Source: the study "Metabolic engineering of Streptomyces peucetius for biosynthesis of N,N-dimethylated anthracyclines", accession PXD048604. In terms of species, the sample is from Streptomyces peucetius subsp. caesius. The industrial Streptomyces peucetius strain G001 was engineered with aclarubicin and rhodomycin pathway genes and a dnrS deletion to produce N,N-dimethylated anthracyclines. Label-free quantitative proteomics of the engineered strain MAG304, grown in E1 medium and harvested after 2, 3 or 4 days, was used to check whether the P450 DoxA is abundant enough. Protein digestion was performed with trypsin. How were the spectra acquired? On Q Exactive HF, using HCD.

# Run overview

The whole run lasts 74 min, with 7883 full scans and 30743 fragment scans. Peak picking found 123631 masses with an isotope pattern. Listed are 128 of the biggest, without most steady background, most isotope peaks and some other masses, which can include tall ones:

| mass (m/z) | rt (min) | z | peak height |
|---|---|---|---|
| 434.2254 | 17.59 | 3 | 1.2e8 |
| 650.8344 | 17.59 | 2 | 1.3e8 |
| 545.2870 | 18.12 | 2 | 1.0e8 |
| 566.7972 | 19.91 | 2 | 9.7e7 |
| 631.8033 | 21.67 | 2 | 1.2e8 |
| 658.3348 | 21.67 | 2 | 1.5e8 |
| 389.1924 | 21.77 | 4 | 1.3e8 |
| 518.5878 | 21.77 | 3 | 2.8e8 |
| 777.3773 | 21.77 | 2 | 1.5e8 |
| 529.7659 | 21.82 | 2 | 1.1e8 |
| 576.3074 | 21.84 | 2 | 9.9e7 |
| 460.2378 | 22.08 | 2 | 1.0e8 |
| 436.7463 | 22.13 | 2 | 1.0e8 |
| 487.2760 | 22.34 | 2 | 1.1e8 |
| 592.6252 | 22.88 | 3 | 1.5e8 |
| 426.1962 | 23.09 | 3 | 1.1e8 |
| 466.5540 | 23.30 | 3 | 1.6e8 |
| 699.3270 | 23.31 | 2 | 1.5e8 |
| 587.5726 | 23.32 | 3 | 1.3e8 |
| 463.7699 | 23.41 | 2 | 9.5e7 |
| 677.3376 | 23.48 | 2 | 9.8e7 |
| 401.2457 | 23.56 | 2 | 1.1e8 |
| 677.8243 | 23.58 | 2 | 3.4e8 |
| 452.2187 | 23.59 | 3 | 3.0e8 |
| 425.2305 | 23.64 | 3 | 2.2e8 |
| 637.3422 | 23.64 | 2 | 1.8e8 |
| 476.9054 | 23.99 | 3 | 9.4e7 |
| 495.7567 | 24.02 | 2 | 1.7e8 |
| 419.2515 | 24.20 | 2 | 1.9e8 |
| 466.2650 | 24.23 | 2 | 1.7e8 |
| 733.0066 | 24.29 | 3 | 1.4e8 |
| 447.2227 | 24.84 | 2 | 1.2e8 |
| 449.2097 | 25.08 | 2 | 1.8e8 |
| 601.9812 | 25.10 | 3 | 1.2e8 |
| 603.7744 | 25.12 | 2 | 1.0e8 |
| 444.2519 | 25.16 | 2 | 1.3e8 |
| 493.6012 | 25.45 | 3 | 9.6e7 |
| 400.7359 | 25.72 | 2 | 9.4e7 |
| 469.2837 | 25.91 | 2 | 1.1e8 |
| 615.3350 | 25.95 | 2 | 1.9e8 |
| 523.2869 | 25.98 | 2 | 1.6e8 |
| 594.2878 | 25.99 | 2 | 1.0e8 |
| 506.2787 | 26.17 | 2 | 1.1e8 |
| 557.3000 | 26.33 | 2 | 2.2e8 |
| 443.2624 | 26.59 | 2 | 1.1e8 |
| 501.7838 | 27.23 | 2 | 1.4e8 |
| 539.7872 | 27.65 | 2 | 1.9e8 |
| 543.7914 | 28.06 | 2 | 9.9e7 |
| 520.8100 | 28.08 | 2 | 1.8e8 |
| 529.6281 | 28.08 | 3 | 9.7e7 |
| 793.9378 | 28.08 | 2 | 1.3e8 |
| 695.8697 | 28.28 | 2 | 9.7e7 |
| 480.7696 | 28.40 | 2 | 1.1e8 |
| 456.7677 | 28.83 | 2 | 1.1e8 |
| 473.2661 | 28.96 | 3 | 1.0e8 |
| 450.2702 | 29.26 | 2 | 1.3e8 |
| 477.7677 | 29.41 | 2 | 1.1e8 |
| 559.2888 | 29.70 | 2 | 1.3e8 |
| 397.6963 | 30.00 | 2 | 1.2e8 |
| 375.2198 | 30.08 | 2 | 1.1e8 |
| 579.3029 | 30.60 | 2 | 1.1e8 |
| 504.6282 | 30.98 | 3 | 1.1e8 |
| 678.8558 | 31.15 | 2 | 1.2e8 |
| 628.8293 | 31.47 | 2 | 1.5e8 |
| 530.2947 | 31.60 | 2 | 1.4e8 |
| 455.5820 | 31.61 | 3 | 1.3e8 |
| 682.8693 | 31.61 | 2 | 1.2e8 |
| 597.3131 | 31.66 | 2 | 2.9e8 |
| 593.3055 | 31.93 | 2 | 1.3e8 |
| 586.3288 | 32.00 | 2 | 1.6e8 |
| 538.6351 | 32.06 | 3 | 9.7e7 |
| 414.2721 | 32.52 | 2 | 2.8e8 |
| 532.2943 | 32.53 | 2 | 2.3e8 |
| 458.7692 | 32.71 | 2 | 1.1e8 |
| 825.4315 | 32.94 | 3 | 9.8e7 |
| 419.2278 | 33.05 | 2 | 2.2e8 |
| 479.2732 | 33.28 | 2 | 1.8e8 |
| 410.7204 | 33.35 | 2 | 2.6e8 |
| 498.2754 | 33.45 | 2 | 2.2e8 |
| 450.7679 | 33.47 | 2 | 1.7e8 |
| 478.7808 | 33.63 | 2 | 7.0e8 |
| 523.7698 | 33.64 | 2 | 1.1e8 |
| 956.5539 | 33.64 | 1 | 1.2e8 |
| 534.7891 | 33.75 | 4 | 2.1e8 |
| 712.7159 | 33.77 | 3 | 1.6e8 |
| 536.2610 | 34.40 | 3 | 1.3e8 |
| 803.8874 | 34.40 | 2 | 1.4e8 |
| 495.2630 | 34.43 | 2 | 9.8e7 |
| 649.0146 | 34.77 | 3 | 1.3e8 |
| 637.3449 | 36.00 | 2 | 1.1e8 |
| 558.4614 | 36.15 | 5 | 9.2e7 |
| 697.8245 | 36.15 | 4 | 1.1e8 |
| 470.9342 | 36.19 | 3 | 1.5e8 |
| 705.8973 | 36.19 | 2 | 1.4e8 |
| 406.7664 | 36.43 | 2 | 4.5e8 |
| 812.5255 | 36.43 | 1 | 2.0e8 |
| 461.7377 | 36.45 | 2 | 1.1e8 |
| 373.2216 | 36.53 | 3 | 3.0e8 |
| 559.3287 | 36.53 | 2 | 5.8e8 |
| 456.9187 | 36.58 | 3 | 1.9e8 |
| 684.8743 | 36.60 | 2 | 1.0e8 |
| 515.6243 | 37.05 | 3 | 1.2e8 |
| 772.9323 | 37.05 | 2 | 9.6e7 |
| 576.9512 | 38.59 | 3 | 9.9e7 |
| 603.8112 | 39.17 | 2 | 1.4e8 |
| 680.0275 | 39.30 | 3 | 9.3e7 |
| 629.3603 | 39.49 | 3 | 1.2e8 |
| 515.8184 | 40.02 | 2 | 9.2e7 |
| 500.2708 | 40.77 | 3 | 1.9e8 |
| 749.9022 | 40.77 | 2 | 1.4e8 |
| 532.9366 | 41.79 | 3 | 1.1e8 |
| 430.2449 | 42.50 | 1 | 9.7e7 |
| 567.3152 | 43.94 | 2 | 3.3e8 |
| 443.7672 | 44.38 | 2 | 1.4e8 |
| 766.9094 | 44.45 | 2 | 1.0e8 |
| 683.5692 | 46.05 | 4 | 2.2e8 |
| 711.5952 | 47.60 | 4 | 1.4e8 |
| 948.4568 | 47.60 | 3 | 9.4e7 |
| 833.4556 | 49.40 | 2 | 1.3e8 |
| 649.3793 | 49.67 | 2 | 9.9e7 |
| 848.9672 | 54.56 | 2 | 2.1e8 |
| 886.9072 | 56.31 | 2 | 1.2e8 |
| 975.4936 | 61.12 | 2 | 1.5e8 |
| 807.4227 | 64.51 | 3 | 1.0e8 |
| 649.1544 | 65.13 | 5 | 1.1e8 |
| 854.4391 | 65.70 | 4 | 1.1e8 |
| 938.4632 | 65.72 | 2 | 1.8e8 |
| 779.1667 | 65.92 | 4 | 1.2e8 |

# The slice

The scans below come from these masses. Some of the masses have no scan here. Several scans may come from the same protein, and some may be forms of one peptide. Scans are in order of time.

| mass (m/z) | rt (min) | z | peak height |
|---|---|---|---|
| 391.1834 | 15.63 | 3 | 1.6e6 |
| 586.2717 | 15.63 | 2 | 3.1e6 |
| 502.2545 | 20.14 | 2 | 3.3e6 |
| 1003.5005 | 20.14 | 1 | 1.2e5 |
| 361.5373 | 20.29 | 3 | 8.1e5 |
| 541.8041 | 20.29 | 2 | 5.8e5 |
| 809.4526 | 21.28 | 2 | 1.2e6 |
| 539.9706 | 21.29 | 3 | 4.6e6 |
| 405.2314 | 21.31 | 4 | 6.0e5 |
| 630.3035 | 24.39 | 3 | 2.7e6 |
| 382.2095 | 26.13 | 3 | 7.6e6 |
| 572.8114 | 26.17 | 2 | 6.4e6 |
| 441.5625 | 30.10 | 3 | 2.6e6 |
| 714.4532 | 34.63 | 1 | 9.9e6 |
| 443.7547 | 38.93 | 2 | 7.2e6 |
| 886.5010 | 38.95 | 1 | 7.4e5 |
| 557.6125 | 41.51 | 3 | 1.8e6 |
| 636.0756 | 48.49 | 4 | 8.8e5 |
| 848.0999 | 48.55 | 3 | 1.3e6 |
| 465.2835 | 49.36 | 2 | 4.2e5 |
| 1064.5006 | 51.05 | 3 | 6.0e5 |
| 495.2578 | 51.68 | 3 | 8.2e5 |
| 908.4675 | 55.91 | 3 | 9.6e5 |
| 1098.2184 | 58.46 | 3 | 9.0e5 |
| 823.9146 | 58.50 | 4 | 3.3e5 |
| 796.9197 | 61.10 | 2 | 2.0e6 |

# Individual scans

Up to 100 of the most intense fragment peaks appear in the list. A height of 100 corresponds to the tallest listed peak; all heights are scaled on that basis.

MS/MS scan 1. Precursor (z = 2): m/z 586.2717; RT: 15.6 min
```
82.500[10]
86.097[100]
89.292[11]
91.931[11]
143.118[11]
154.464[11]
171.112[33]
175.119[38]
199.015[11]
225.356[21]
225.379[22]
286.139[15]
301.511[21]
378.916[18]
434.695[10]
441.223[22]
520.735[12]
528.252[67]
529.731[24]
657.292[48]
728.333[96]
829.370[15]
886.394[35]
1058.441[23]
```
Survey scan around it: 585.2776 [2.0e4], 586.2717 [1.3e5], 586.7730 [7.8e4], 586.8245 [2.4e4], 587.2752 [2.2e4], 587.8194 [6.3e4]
Ion assignments: 175.119 = y1+, 441.223 = y3+, 528.252 = y4+, 657.292 = y5+, 728.333 = y6+, 829.370 = y7+, 886.394 = y8+, 1058.441 = y10+, 529.731 = y10++, 171.112 = b2+, 286.139 = b3+, 434.695 = b9++, 143.118 = a2+, 86.097 = Imm-L/I
Assignment: LGDGTAESHER
Match probability: 99%

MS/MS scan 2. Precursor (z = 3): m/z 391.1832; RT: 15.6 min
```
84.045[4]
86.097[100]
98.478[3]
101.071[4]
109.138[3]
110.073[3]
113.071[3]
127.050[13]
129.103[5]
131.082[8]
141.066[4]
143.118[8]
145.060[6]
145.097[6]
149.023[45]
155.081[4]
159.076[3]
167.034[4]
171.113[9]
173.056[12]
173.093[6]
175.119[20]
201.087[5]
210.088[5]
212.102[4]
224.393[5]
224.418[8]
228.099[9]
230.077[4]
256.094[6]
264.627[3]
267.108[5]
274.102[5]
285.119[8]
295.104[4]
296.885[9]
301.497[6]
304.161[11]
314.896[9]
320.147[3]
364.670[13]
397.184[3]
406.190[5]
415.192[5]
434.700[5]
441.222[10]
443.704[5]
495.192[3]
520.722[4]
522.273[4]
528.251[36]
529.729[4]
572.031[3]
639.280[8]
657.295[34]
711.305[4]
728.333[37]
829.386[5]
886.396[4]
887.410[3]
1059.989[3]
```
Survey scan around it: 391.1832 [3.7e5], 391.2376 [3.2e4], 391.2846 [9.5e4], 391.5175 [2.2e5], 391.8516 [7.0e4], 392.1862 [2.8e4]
Same neutral mass as scan 1, at another charge and at about the same time. Shared peaks include scan 1's y1+, y3+, y4+, y5+, y6+, y7+, y8+ and y10++.
Ion assignments: 175.119 = y1+, 304.161 = y2+, 441.222 = y3+, 528.251 = y4+, 264.627 = y4++, 657.295 = y5+, 728.333 = y6+, 364.670 = y6++, 829.386 = y7+, 415.192 = y7++, 886.396 = y8+, 443.704 = y8++, 529.729 = y10++, 171.113 = b2+, 639.280 = y5-H2O+, 320.147 = y5-H2O++, 711.305 = y6-NH3+, 406.190 = y7-H2O++, 520.722 = y10-H2O++, 143.118 = a2+, 131.082 = int. GT-CO, 141.066 = int. GT-H2O, 145.060 = int. GD-CO, 145.097 = int. TA-CO, 155.081 = int. TA-H2O, 159.076 = int. GT, 173.056 = int. GD, 173.093 = int. TA, 201.087 = int. AE, 230.077 = int. GDG, 256.094 = int. DGT-H2O, 267.108 = int. HE, 274.102 = int. DGT, 84.045 = Imm-E-H2O, 86.097 = Imm-L/I, 110.073 = Imm-H
Assignment: LGDGTAESHER
Match probability: 99%

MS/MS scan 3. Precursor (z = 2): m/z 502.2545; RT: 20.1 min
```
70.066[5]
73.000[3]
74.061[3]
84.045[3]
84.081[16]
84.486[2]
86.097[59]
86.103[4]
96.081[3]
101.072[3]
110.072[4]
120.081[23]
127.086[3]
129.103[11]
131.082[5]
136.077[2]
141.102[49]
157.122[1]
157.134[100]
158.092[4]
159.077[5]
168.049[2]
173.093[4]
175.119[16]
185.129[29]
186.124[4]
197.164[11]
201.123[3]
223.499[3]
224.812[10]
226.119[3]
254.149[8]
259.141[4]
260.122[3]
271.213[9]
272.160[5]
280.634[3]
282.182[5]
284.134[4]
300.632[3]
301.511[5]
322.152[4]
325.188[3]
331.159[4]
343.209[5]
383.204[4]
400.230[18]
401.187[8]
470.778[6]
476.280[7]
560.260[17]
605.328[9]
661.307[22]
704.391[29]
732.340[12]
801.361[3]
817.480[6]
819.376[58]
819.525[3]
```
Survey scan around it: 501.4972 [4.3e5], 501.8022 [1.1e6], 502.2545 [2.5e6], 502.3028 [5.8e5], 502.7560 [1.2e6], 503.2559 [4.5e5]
Ion assignments: 175.119 = y1+, 343.209 = y3+, 400.230 = y4+, 560.260 = y5+, 280.634 = y5++, 331.159 = y6++, 732.340 = y7+, 819.376 = y8+, 185.129 = b2+, 272.160 = b3+, 158.092 = y1-NH3+, 383.204 = y4-NH3+, 322.152 = y6-H2O++, 801.361 = y8-H2O+, 401.187 = y8-H2O++, 254.149 = b3-H2O+, 325.188 = b4-H2O+, 157.134 = a2+, 131.082 = int. SA-CO, 159.077 = int. SA, 173.093 = int. AT, 201.123 = int. IS, 226.119 = int. GPA, 260.122 = int. SAT, 70.066 = Imm-P, 74.061 = Imm-T, 86.097 = Imm-L/I
Assignment: AISATC[+57.0215]GPAR
Match probability: 99%

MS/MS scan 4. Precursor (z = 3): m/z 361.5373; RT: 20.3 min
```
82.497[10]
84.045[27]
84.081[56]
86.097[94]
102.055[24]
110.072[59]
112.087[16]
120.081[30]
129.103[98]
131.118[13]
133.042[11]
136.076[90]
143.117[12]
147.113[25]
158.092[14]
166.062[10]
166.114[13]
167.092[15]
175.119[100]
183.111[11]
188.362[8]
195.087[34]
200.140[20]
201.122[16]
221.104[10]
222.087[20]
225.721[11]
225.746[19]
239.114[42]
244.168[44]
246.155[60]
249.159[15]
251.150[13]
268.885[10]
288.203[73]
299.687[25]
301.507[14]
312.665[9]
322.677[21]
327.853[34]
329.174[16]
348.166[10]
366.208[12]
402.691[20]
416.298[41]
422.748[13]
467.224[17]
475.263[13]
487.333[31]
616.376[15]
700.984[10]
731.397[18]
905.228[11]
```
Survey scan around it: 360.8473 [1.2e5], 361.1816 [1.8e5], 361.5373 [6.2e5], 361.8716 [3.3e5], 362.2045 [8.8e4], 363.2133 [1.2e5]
Ion assignments: 175.119 = y1+, 288.203 = y2+, 416.298 = y3+, 487.333 = y4+, 244.168 = y4++, 616.376 = y5+, 731.397 = y6+, 366.208 = y6++, 422.748 = y7++, 327.853 = y8+++, 239.114 = b2+, 467.224 = b4+, 158.092 = y1-NH3+, 200.140 = y3-NH3++, 299.687 = y5-H2O++, 221.104 = b2-H2O+, 251.150 = int. HL, 84.045 = Imm-E-H2O, 84.081 = Imm-K-NH3, 86.097 = Imm-L/I, 102.055 = Imm-E, 110.072 = Imm-H, 112.087 = Imm-R-NH3
Assignment: THLDEAKLR
Match probability: 99%

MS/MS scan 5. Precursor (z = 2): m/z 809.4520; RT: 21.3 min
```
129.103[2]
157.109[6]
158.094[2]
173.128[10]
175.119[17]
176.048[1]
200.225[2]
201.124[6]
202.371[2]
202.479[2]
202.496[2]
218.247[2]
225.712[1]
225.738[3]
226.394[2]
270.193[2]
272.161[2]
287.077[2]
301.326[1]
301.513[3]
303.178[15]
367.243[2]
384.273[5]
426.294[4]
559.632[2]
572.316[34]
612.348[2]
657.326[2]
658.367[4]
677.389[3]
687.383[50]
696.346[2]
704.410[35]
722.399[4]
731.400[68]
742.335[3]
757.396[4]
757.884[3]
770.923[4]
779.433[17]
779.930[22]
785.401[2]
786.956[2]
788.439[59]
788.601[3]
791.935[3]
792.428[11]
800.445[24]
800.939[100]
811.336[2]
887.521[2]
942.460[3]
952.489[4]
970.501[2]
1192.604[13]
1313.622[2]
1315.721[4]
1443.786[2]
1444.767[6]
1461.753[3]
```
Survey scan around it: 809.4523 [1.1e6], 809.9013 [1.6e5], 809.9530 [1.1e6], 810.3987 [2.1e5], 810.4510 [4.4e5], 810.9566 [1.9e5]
Ion assignments: 175.119 = y1+, 303.178 = y3+, 785.401 = y9+, 1192.604 = y14+, 731.400 = y16++, 270.193 = b2+, 426.294 = b3+, 1315.721 = b14+, 658.367 = b14++, 1443.786 = b16+, 722.399 = b16++, 157.109 = y1-H2O+, 158.094 = y1-NH3+, 696.346 = y8-H2O+, 1444.767 = y16-NH3+, 887.521 = b9-NH3+, 800.445 = precursor-H2O++, 800.939 = precursor-NH3++, 367.243 = int. IRP
Assignment: RIRPAAPAAPGAGEAGR
Match probability: 90%

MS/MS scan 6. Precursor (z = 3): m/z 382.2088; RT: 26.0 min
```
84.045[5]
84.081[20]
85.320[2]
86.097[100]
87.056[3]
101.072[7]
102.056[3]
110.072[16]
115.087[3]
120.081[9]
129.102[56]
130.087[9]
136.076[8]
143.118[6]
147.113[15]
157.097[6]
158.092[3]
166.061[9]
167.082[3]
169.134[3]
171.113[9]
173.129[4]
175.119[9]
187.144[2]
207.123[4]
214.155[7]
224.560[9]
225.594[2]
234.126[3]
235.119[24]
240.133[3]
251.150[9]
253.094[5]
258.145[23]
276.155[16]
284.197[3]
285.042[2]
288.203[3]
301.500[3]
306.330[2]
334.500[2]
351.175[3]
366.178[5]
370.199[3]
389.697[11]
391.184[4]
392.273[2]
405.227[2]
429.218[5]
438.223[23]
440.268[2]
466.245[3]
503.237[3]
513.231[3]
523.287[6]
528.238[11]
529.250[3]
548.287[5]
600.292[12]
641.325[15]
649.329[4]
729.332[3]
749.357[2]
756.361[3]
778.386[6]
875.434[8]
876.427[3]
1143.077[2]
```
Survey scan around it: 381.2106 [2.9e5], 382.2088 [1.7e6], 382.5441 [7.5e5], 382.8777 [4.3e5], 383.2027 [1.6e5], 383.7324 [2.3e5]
Ion assignments: 147.113 = y1+, 276.155 = y2+, 391.184 = y3+, 528.238 = y4+, 641.325 = y5+, 778.386 = y6+, 389.697 = y6++, 875.434 = y7+, 438.223 = y7++, 171.113 = b2+, 129.102 = y1-H2O+, 130.087 = y1-NH3+, 258.145 = y2-H2O+, 429.218 = y7-H2O++, 143.118 = a2+, 157.097 = int. GV, 207.123 = int. PH-CO, 235.119 = int. PH, 251.150 = int. HL, 253.094 = int. HD, 366.178 = int. LHD, 503.237 = int. HLHD, 600.292 = int. PHLHD, 729.332 = int. PHLHDE, 84.045 = Imm-E-H2O, 84.081 = Imm-K-NH3, 86.097 = Imm-L/I, 102.056 = Imm-E, 110.072 = Imm-H
Assignment: IGVPHLHDEK
Match probability: 99%

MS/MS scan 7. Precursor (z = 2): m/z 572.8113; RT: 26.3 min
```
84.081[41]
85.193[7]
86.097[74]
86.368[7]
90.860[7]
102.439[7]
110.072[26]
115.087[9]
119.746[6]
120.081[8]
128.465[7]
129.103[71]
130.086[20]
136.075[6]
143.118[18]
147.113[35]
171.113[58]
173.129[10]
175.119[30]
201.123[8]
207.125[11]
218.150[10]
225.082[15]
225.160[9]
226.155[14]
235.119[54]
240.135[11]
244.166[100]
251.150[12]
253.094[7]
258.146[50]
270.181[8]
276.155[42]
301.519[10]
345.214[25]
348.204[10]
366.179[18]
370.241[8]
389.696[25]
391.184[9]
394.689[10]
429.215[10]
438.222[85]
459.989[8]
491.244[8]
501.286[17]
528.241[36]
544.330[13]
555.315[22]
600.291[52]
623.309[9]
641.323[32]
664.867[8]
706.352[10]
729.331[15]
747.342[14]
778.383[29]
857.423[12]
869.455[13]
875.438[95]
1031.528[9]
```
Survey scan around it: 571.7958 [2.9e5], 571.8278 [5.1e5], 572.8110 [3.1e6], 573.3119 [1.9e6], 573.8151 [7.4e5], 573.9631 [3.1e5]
Same neutral mass as scan 6, in a different charge state and at about the same time. Recurring here: that scan's y2+, y3+, y4+, y5+, y6+, y6++, y7+ and y7++.
Ion assignments: 147.113 = y1+, 276.155 = y2+, 391.184 = y3+, 528.241 = y4+, 641.323 = y5+, 778.383 = y6+, 389.696 = y6++, 875.438 = y7+, 438.222 = y7++, 1031.528 = y9+, 171.113 = b2+, 270.181 = b3+, 869.455 = b8+, 129.103 = y1-H2O+, 130.086 = y1-NH3+, 258.146 = y2-H2O+, 623.309 = y5-H2O+, 857.423 = y7-H2O+, 429.215 = y7-H2O++, 143.118 = a2+, 207.125 = int. PH-CO, 235.119 = int. PH, 251.150 = int. HL, 253.094 = int. HD, 348.204 = int. PHL, 366.179 = int. LHD, 600.291 = int. PHLHD, 729.331 = int. PHLHDE, 84.081 = Imm-K-NH3, 86.097 = Imm-L/I, 110.072 = Imm-H
Assignment: IGVPHLHDEK
Match probability: 99%

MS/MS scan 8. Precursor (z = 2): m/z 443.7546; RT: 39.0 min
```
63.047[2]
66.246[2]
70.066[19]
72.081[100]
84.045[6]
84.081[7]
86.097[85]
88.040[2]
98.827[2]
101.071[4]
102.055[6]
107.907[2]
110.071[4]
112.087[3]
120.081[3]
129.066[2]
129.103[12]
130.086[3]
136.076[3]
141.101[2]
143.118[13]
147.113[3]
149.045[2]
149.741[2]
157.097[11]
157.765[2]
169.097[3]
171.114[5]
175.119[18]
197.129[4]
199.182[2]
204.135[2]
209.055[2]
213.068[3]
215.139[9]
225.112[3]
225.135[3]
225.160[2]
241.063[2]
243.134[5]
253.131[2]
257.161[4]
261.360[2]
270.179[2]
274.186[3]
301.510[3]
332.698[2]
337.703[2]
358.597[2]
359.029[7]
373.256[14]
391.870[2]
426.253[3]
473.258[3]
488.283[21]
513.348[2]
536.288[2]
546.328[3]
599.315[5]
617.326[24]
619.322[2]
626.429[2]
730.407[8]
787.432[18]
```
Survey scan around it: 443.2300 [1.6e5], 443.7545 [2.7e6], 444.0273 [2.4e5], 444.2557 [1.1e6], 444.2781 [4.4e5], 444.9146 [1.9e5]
Ion assignments: 175.119 = y1+, 274.186 = y2+, 373.256 = y3+, 488.283 = y4+, 617.326 = y5+, 730.407 = y6+, 787.432 = y7+, 157.097 = b2+, 270.179 = b3+, 257.161 = y2-NH3+, 599.315 = y5-H2O+, 129.103 = a2+, 143.118 = int. GL-CO, 171.114 = int. GL, 215.139 = int. LE-CO, 243.134 = int. LE, 72.081 = Imm-V, 84.045 = Imm-E-H2O, 86.097 = Imm-L/I, 88.040 = Imm-D, 102.055 = Imm-E, 112.087 = Imm-R-NH3
Assignment: VGLEDVVR
Match probability: 99%

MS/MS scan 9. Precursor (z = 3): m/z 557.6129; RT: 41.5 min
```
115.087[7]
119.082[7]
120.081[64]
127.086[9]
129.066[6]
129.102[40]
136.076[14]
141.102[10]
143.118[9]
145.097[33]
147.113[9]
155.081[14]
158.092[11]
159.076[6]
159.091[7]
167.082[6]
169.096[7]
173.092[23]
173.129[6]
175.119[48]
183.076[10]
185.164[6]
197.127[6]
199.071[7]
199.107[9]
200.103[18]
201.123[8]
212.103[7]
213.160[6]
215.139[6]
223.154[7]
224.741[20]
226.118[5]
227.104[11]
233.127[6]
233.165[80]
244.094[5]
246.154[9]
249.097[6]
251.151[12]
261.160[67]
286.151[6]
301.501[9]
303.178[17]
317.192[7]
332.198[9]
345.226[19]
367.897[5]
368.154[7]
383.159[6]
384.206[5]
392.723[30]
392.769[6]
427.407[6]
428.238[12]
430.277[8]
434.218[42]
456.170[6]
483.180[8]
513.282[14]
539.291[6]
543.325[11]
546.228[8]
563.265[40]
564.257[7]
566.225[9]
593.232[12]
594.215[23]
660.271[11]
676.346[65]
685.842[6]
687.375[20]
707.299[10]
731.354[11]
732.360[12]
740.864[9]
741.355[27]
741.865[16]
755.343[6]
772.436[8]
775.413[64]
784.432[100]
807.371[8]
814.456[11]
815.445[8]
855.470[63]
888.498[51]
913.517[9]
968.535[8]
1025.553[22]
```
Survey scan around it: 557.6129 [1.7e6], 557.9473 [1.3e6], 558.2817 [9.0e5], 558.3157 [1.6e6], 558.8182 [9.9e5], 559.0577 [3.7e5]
Ion assignments: 175.119 = y1+, 246.154 = y2+, 303.178 = y3+, 434.218 = y4+, 563.265 = y5+, 676.346 = y6+, 775.413 = y7+, 888.498 = y8+, 1025.553 = y9+, 513.282 = y9++, 685.842 = y12++, 173.092 = b2+, 158.092 = y1-NH3+, 286.151 = y3-NH3+, 740.864 = y13-H2O++, 741.355 = y13-NH3++, 155.081 = b2-H2O+, 383.159 = b7-H2O++, 145.097 = a2+, 368.154 = int. TEH, 483.180 = int. DTEH
Assignment: ATQDTEHLVLEMGAR
Match probability: 99%
Another precursor seems to contribute: FLAPEQLAAR, charge 2, m/z 558.32; its peaks: 261.160 = b2+, 317.192 = y3+, 332.198 = b3+, 430.277 = y4+, 687.375 = y6+, 784.432 = y7+, 855.470 = y8+

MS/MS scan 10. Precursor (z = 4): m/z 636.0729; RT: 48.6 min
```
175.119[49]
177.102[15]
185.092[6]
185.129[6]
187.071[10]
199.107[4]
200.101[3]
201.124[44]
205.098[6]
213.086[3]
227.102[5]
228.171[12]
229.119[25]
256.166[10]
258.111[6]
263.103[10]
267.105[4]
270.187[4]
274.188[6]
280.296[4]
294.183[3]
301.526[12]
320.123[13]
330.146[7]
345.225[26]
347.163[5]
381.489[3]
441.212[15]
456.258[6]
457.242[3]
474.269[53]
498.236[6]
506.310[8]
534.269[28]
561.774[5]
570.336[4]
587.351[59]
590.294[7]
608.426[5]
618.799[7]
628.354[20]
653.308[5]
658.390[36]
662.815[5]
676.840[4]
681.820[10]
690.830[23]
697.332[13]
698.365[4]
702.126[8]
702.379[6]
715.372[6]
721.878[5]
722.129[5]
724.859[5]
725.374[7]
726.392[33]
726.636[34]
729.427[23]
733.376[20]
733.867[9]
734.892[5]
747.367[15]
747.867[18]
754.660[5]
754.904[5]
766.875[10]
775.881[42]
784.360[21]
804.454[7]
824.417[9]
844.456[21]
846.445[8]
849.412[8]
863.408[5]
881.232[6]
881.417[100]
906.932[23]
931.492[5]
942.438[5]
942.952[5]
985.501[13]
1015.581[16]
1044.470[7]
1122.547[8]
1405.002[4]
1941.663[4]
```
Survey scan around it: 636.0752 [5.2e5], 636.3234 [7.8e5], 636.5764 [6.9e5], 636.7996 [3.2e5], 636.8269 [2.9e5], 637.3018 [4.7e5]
Ion assignments: 175.119 = y1+, 274.188 = y2+, 345.225 = y3+, 474.269 = y4+, 587.351 = y5+, 294.183 = y5++, 658.390 = y6+, 729.427 = y7+, 844.456 = y8+, 270.187 = b2+, 985.501 = b9+, 1122.547 = b10+, 561.774 = b10++, 590.294 = b11++, 618.799 = b12++, 690.830 = b14++, 747.367 = b15++, 775.881 = b16++, 849.412 = b17++, 906.932 = b18++, 942.438 = b19++, 456.258 = y4-H2O+, 457.242 = y4-NH3+, 653.308 = b13-H2O++, 681.820 = b14-H2O++, 766.875 = b16-H2O++, 177.102 = int. GF-CO, 185.129 = int. AL, 187.071 = int. GE, 205.098 = int. GF, 256.166 = int. AAL, 258.111 = int. GEA, 263.103 = int. FD, 320.123 = int. GFD, 747.867 = b15++ 13C
Assignment: IRELGEASEHGGSGLGFDAALEAVR
Match probability: 99%

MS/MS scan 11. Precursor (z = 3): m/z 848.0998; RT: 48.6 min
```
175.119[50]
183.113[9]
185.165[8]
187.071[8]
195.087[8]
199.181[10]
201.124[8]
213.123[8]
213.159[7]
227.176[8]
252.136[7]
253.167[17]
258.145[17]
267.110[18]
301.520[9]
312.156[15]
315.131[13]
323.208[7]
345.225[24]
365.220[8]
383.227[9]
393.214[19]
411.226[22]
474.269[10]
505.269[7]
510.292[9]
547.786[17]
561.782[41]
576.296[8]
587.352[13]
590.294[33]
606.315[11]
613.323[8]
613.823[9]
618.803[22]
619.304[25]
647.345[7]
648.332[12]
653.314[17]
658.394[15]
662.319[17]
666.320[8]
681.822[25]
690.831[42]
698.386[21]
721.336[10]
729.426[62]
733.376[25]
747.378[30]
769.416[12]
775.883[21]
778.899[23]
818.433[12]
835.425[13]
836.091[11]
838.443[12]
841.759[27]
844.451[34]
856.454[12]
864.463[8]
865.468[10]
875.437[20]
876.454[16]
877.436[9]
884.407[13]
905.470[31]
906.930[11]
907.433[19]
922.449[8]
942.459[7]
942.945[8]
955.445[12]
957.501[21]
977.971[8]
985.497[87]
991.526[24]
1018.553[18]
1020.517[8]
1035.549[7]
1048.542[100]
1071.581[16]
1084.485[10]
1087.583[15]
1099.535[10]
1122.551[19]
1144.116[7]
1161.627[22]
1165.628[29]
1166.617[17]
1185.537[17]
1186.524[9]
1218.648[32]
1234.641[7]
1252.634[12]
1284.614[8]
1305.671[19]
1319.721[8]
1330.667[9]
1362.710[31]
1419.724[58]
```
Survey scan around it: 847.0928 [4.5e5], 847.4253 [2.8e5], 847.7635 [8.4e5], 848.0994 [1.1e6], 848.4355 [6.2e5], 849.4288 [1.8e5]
Ion assignments: 175.119 = y1+, 345.225 = y3+, 474.269 = y4+, 587.352 = y5+, 658.394 = y6+, 729.426 = y7+, 365.220 = y7++, 844.451 = y8+, 991.526 = y9+, 1048.542 = y10+, 1161.627 = y11+, 1218.648 = y12+, 1305.671 = y13+, 1362.710 = y14+, 1419.724 = y15+, 778.899 = y16++, 922.449 = y19++, 698.386 = b6+, 769.416 = b7+, 856.454 = b8+, 985.497 = b9+, 1122.551 = b10+, 561.782 = b10++, 590.294 = b11++, 618.803 = b12++, 662.319 = b13++, 690.831 = b14++, 747.378 = b15++, 775.883 = b16++, 906.930 = b18++, 942.459 = b19++, 977.971 = b20++, 253.167 = b2-NH3+, 838.443 = b8-H2O+, 653.314 = b13-H2O++, 681.822 = b14-H2O++, 957.501 = a9+, 841.759 = precursor-H2O+++, 187.071 = int. GE, 195.087 = int. HG, 258.145 = int. SGL, 267.110 = int. EH, 619.304 = b12++ 13C, 907.433 = b18++ 13C
Assignment: IRELGEASEHGGSGLGFDAALEAVR at M+1
Match probability: 99%

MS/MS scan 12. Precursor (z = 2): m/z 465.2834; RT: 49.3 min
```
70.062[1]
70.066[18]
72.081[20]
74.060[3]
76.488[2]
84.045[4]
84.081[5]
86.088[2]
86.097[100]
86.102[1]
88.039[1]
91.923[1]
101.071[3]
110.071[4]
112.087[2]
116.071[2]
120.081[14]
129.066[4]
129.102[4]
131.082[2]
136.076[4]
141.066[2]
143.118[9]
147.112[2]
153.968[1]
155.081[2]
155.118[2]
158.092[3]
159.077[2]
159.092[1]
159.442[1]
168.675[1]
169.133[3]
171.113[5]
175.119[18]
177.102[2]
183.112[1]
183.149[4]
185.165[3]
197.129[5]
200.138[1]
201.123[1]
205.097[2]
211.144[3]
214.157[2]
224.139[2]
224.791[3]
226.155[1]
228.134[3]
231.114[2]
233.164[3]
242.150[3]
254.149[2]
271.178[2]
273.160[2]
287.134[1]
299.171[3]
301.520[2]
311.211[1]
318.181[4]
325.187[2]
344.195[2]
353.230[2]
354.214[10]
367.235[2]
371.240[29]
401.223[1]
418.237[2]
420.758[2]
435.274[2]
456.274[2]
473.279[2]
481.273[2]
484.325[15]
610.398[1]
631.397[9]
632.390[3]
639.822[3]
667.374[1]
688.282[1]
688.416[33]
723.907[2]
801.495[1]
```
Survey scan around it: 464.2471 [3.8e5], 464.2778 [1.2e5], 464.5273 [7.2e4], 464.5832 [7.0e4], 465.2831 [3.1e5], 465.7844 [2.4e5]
Ion assignments: 175.119 = y1+, 371.240 = y3+, 484.325 = y4+, 631.397 = y5+, 688.416 = y6+, 801.495 = y7+, 129.066 = b2+, 242.150 = b3+, 299.171 = b4+, 158.092 = y1-NH3+, 353.230 = y3-H2O+, 354.214 = y3-NH3+, 224.139 = b3-H2O+, 101.071 = a2+, 214.157 = a3+, 271.178 = a4+, 456.274 = precursor-H2O++, 143.118 = int. GL-CO, 169.133 = int. PV-CO, 171.113 = int. GL, 177.102 = int. GF-CO, 183.149 = int. IP-CO, 197.129 = int. PV, 205.097 = int. GF, 211.144 = int. IP, 228.134 = int. GLG, 318.181 = int. LGF, 70.066 = Imm-P, 72.081 = Imm-V, 86.097 = Imm-L/I, 112.087 = Imm-R-NH3, 120.081 = Imm-F
Assignment: AGLGFIPVR
Match probability: 70%
Other contenders: AGIGFIPVR, probability 30%

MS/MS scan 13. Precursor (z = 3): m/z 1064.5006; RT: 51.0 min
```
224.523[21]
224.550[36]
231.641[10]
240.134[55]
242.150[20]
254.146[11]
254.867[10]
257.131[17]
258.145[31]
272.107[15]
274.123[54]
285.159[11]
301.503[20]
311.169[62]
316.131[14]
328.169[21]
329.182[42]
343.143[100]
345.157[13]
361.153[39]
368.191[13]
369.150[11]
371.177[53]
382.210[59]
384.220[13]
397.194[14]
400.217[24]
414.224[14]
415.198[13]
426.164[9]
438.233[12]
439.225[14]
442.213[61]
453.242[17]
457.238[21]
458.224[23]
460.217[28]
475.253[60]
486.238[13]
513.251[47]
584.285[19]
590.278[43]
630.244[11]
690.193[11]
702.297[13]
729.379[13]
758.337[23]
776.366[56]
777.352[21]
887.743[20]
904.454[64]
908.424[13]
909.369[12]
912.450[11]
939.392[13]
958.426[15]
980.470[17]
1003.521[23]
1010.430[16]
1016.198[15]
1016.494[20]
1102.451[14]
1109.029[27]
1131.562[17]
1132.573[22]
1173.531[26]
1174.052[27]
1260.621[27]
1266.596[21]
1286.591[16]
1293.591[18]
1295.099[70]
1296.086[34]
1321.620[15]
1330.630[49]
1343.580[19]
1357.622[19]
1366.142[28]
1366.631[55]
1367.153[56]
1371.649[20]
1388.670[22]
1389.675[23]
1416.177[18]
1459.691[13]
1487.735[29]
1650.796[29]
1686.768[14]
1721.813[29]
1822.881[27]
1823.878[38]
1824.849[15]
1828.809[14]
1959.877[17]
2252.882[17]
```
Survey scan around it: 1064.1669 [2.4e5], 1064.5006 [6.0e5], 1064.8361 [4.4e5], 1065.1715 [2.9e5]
Ion assignments: nothing assigned
Assignment: no reliable match

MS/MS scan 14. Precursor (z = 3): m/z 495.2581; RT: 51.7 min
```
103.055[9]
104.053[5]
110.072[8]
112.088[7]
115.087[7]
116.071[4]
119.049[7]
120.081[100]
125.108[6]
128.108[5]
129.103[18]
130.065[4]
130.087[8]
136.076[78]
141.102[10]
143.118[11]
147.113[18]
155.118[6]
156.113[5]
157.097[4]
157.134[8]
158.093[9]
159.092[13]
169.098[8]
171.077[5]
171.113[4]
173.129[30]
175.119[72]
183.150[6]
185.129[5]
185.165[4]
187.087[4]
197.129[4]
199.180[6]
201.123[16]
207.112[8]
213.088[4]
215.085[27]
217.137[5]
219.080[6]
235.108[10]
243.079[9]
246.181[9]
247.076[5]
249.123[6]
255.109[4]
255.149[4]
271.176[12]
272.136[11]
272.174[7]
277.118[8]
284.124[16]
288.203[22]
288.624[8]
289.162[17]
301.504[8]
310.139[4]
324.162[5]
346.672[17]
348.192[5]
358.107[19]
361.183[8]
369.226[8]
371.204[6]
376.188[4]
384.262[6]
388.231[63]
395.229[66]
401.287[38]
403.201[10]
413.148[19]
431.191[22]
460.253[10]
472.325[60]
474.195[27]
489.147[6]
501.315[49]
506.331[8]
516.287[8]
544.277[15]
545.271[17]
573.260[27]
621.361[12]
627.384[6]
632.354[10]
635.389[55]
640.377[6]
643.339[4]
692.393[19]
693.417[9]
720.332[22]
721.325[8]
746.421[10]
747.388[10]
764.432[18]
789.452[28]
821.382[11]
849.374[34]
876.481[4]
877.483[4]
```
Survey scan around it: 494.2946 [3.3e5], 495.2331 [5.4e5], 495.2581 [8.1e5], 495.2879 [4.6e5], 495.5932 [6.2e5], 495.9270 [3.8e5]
Ion assignments: 175.119 = y1+, 288.203 = y2+, 401.287 = y3+, 472.325 = y4+, 635.389 = y5+, 764.432 = y6+, 474.195 = b4+, 573.260 = b5+, 720.332 = b6+, 849.374 = b7+, 158.093 = y1-NH3+, 271.176 = y2-NH3+, 384.262 = y3-NH3+, 746.421 = y6-H2O+, 545.271 = a5+, 821.382 = a7+, 348.192 = int. YAL, 371.204 = int. RDV, 376.188 = int. VFE, 112.088 = Imm-R-NH3, 120.081 = Imm-F, 136.076 = Imm-Y
Assignment: SDRDVFEYALLR
Match probability: 99%

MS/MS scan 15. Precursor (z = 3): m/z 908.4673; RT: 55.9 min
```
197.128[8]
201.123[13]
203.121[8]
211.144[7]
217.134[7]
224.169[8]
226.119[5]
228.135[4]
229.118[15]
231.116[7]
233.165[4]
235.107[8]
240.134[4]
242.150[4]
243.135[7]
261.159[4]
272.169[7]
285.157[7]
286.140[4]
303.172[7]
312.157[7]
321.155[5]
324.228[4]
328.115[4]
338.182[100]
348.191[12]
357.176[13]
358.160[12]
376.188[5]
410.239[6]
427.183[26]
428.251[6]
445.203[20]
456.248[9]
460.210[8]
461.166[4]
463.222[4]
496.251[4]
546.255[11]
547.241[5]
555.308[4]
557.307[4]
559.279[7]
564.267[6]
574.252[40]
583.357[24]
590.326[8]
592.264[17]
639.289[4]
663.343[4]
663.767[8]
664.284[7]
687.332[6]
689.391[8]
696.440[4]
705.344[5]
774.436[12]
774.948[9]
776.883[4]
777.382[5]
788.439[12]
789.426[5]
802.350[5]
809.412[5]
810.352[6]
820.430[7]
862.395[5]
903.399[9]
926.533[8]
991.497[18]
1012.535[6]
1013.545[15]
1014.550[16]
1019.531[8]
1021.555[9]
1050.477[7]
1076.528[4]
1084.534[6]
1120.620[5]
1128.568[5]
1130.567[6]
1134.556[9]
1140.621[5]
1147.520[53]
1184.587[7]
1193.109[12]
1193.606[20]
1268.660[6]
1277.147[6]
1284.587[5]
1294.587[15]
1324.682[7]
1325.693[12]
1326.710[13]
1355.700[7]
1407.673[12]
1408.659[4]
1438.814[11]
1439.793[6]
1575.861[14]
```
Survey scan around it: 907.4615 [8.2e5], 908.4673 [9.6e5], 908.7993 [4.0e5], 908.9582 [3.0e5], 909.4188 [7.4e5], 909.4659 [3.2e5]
Ion assignments: 338.182 = y2+, 639.289 = y4+, 802.350 = y5+, 903.399 = y6+, 1050.477 = y7+, 1147.520 = y8+, 1284.587 = y9+, 1084.534 = y16++, 242.150 = b3+, 357.176 = b4+, 456.248 = b5+, 555.308 = b6+, 1438.814 = b13+, 1575.861 = b14+, 788.439 = b14++, 1193.109 = b20++, 321.155 = y2-NH3+, 1324.682 = y21-NH3++, 1184.587 = b20-NH3++, 428.251 = a5+, 286.140 = int. ADV, 810.352 = int. PFTYWD, 1193.606 = b20++ 13C
Assignment: GLADVVPRPLKYEHPFTYWDYR at M+1
Match probability: 99%

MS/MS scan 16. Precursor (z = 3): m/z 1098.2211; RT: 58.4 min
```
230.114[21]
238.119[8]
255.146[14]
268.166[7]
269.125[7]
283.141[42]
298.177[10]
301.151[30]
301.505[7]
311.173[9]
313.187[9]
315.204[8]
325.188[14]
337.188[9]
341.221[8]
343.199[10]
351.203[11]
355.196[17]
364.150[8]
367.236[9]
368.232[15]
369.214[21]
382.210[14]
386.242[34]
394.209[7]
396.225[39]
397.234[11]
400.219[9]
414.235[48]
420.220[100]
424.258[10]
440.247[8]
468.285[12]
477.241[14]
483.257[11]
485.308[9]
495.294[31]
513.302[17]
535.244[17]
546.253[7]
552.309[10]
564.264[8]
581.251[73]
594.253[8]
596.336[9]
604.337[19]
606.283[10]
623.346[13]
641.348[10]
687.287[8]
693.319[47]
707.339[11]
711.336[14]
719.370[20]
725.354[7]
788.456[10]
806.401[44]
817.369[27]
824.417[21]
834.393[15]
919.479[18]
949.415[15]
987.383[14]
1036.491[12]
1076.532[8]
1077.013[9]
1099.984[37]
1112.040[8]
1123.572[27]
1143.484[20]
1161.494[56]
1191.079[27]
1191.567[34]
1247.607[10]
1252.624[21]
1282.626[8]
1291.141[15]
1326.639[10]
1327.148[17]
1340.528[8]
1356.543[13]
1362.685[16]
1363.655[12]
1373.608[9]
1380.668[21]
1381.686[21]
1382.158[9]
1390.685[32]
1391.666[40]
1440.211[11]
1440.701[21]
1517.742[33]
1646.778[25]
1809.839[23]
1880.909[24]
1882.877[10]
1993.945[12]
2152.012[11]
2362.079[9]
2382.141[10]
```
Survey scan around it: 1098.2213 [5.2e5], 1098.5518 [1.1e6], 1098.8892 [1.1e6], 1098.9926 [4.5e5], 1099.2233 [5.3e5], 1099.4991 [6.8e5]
Ion assignments: 420.220 = y4+, 535.244 = y5+, 606.283 = y6+, 693.319 = y7+, 806.401 = y8+, 919.479 = y9+, 1123.572 = y11+, 1252.624 = y12+, 1380.668 = y13+, 1517.742 = y14+, 1646.778 = y15+, 1809.839 = y16+, 1880.909 = y17+, 1993.945 = y18+, 2152.012 = y20+, 1076.532 = y20++, 1112.040 = y21++, 1191.079 = y23++, 1247.607 = y24++, 1291.141 = y25++, 1326.639 = y26++, 1390.685 = y28++, 1440.211 = y29++, 230.114 = b3+, 301.151 = b4+, 414.235 = b5+, 513.302 = b6+, 1362.685 = y13-H2O+, 1363.655 = y13-NH3+, 1282.626 = y25-NH3++, 1381.686 = y28-H2O++, 1382.158 = y28-NH3++, 283.141 = b4-H2O+, 396.225 = b5-H2O+, 495.294 = b6-H2O+, 552.309 = b7-H2O+, 623.346 = b8-H2O+, 1077.013 = b23-NH3++, 386.242 = a5+, 485.308 = a6+, 341.221 = int. ALVG, 343.199 = int. GTAL, 364.150 = int. AYE, 1327.148 = y26++ 13C, 1440.701 = y29++ 13C
Assignment: AGTALVGAASIGTAGTLAYEHQEGFILSADGSTR
Match probability: 99%
Another precursor seems to contribute: VTFTDFLPDPDDDDC[+57.0215]LRR, charge 2, m/z 1099.00; its peaks: 564.264 = b5+, 604.337 = y4+, 711.336 = b6+, 824.417 = b7+, 834.393 = y6+, 949.415 = y7+, 1161.494 = y9+

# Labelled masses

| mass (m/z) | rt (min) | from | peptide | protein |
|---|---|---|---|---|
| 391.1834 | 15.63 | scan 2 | LGDGTAESHER | - |
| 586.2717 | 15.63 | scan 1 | LGDGTAESHER | - |
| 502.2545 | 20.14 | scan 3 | AISATC[+57.0215]GPAR | Exodeoxyribonuclease III (A0ABY6IEH3) |
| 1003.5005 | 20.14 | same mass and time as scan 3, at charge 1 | AISATC[+57.0215]GPAR | Exodeoxyribonuclease III (A0ABY6IEH3) |
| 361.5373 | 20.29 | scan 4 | THLDEAKLR | DUF3037 domain-containing protein (A0ABY6I1V1) |
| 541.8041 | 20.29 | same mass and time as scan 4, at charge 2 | THLDEAKLR | DUF3037 domain-containing protein (A0ABY6I1V1) |
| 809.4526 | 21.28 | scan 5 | RIRPAAPAAPGAGEAGR | - |
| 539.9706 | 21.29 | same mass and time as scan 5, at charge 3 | RIRPAAPAAPGAGEAGR | - |
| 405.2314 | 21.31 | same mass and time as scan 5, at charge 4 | RIRPAAPAAPGAGEAGR | - |
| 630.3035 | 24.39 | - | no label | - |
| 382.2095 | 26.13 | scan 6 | IGVPHLHDEK | - |
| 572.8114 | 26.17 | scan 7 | IGVPHLHDEK | - |
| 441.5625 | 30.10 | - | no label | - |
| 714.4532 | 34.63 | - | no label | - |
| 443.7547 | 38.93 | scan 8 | VGLEDVVR | Exodeoxyribonuclease III (A0ABY6IEH3) |
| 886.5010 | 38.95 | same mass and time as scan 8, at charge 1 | VGLEDVVR | Exodeoxyribonuclease III (A0ABY6IEH3) |
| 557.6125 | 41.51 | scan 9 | ATQDTEHLVLEMGAR | - |
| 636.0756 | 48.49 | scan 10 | IRELGEASEHGGSGLGFDAALEAVR | - |
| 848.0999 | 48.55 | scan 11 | IRELGEASEHGGSGLGFDAALEAVR at M+1 | - |
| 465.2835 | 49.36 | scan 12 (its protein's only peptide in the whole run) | AGLGFIPVR (I or L uncertain) | apt (rests on one peptide) |
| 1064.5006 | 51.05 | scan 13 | no label | - |
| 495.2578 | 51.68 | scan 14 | SDRDVFEYALLR | DUF3037 domain-containing protein (A0ABY6I1V1) |
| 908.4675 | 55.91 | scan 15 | GLADVVPRPLKYEHPFTYWDYR at M+1 | Exodeoxyribonuclease III (A0ABY6IEH3) |
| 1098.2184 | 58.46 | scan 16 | AGTALVGAASIGTAGTLAYEHQEGFILSADGSTR | - |
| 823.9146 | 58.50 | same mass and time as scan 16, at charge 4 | AGTALVGAASIGTAGTLAYEHQEGFILSADGSTR | - |
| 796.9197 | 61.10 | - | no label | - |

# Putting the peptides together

- Scans 3, 8 and 15: 3 peptides of Exodeoxyribonuclease III (OGH68_30720, A0ABY6IEH3). These scans cover residues 71-78, 94-103 and 186-207 of its 259 residues.
- Scans 4 and 14: 2 peptides of DUF3037 domain-containing protein (OGH68_05395, A0ABY6I1V1). These scans cover residues 2-13 and 42-50 of its 127 residues.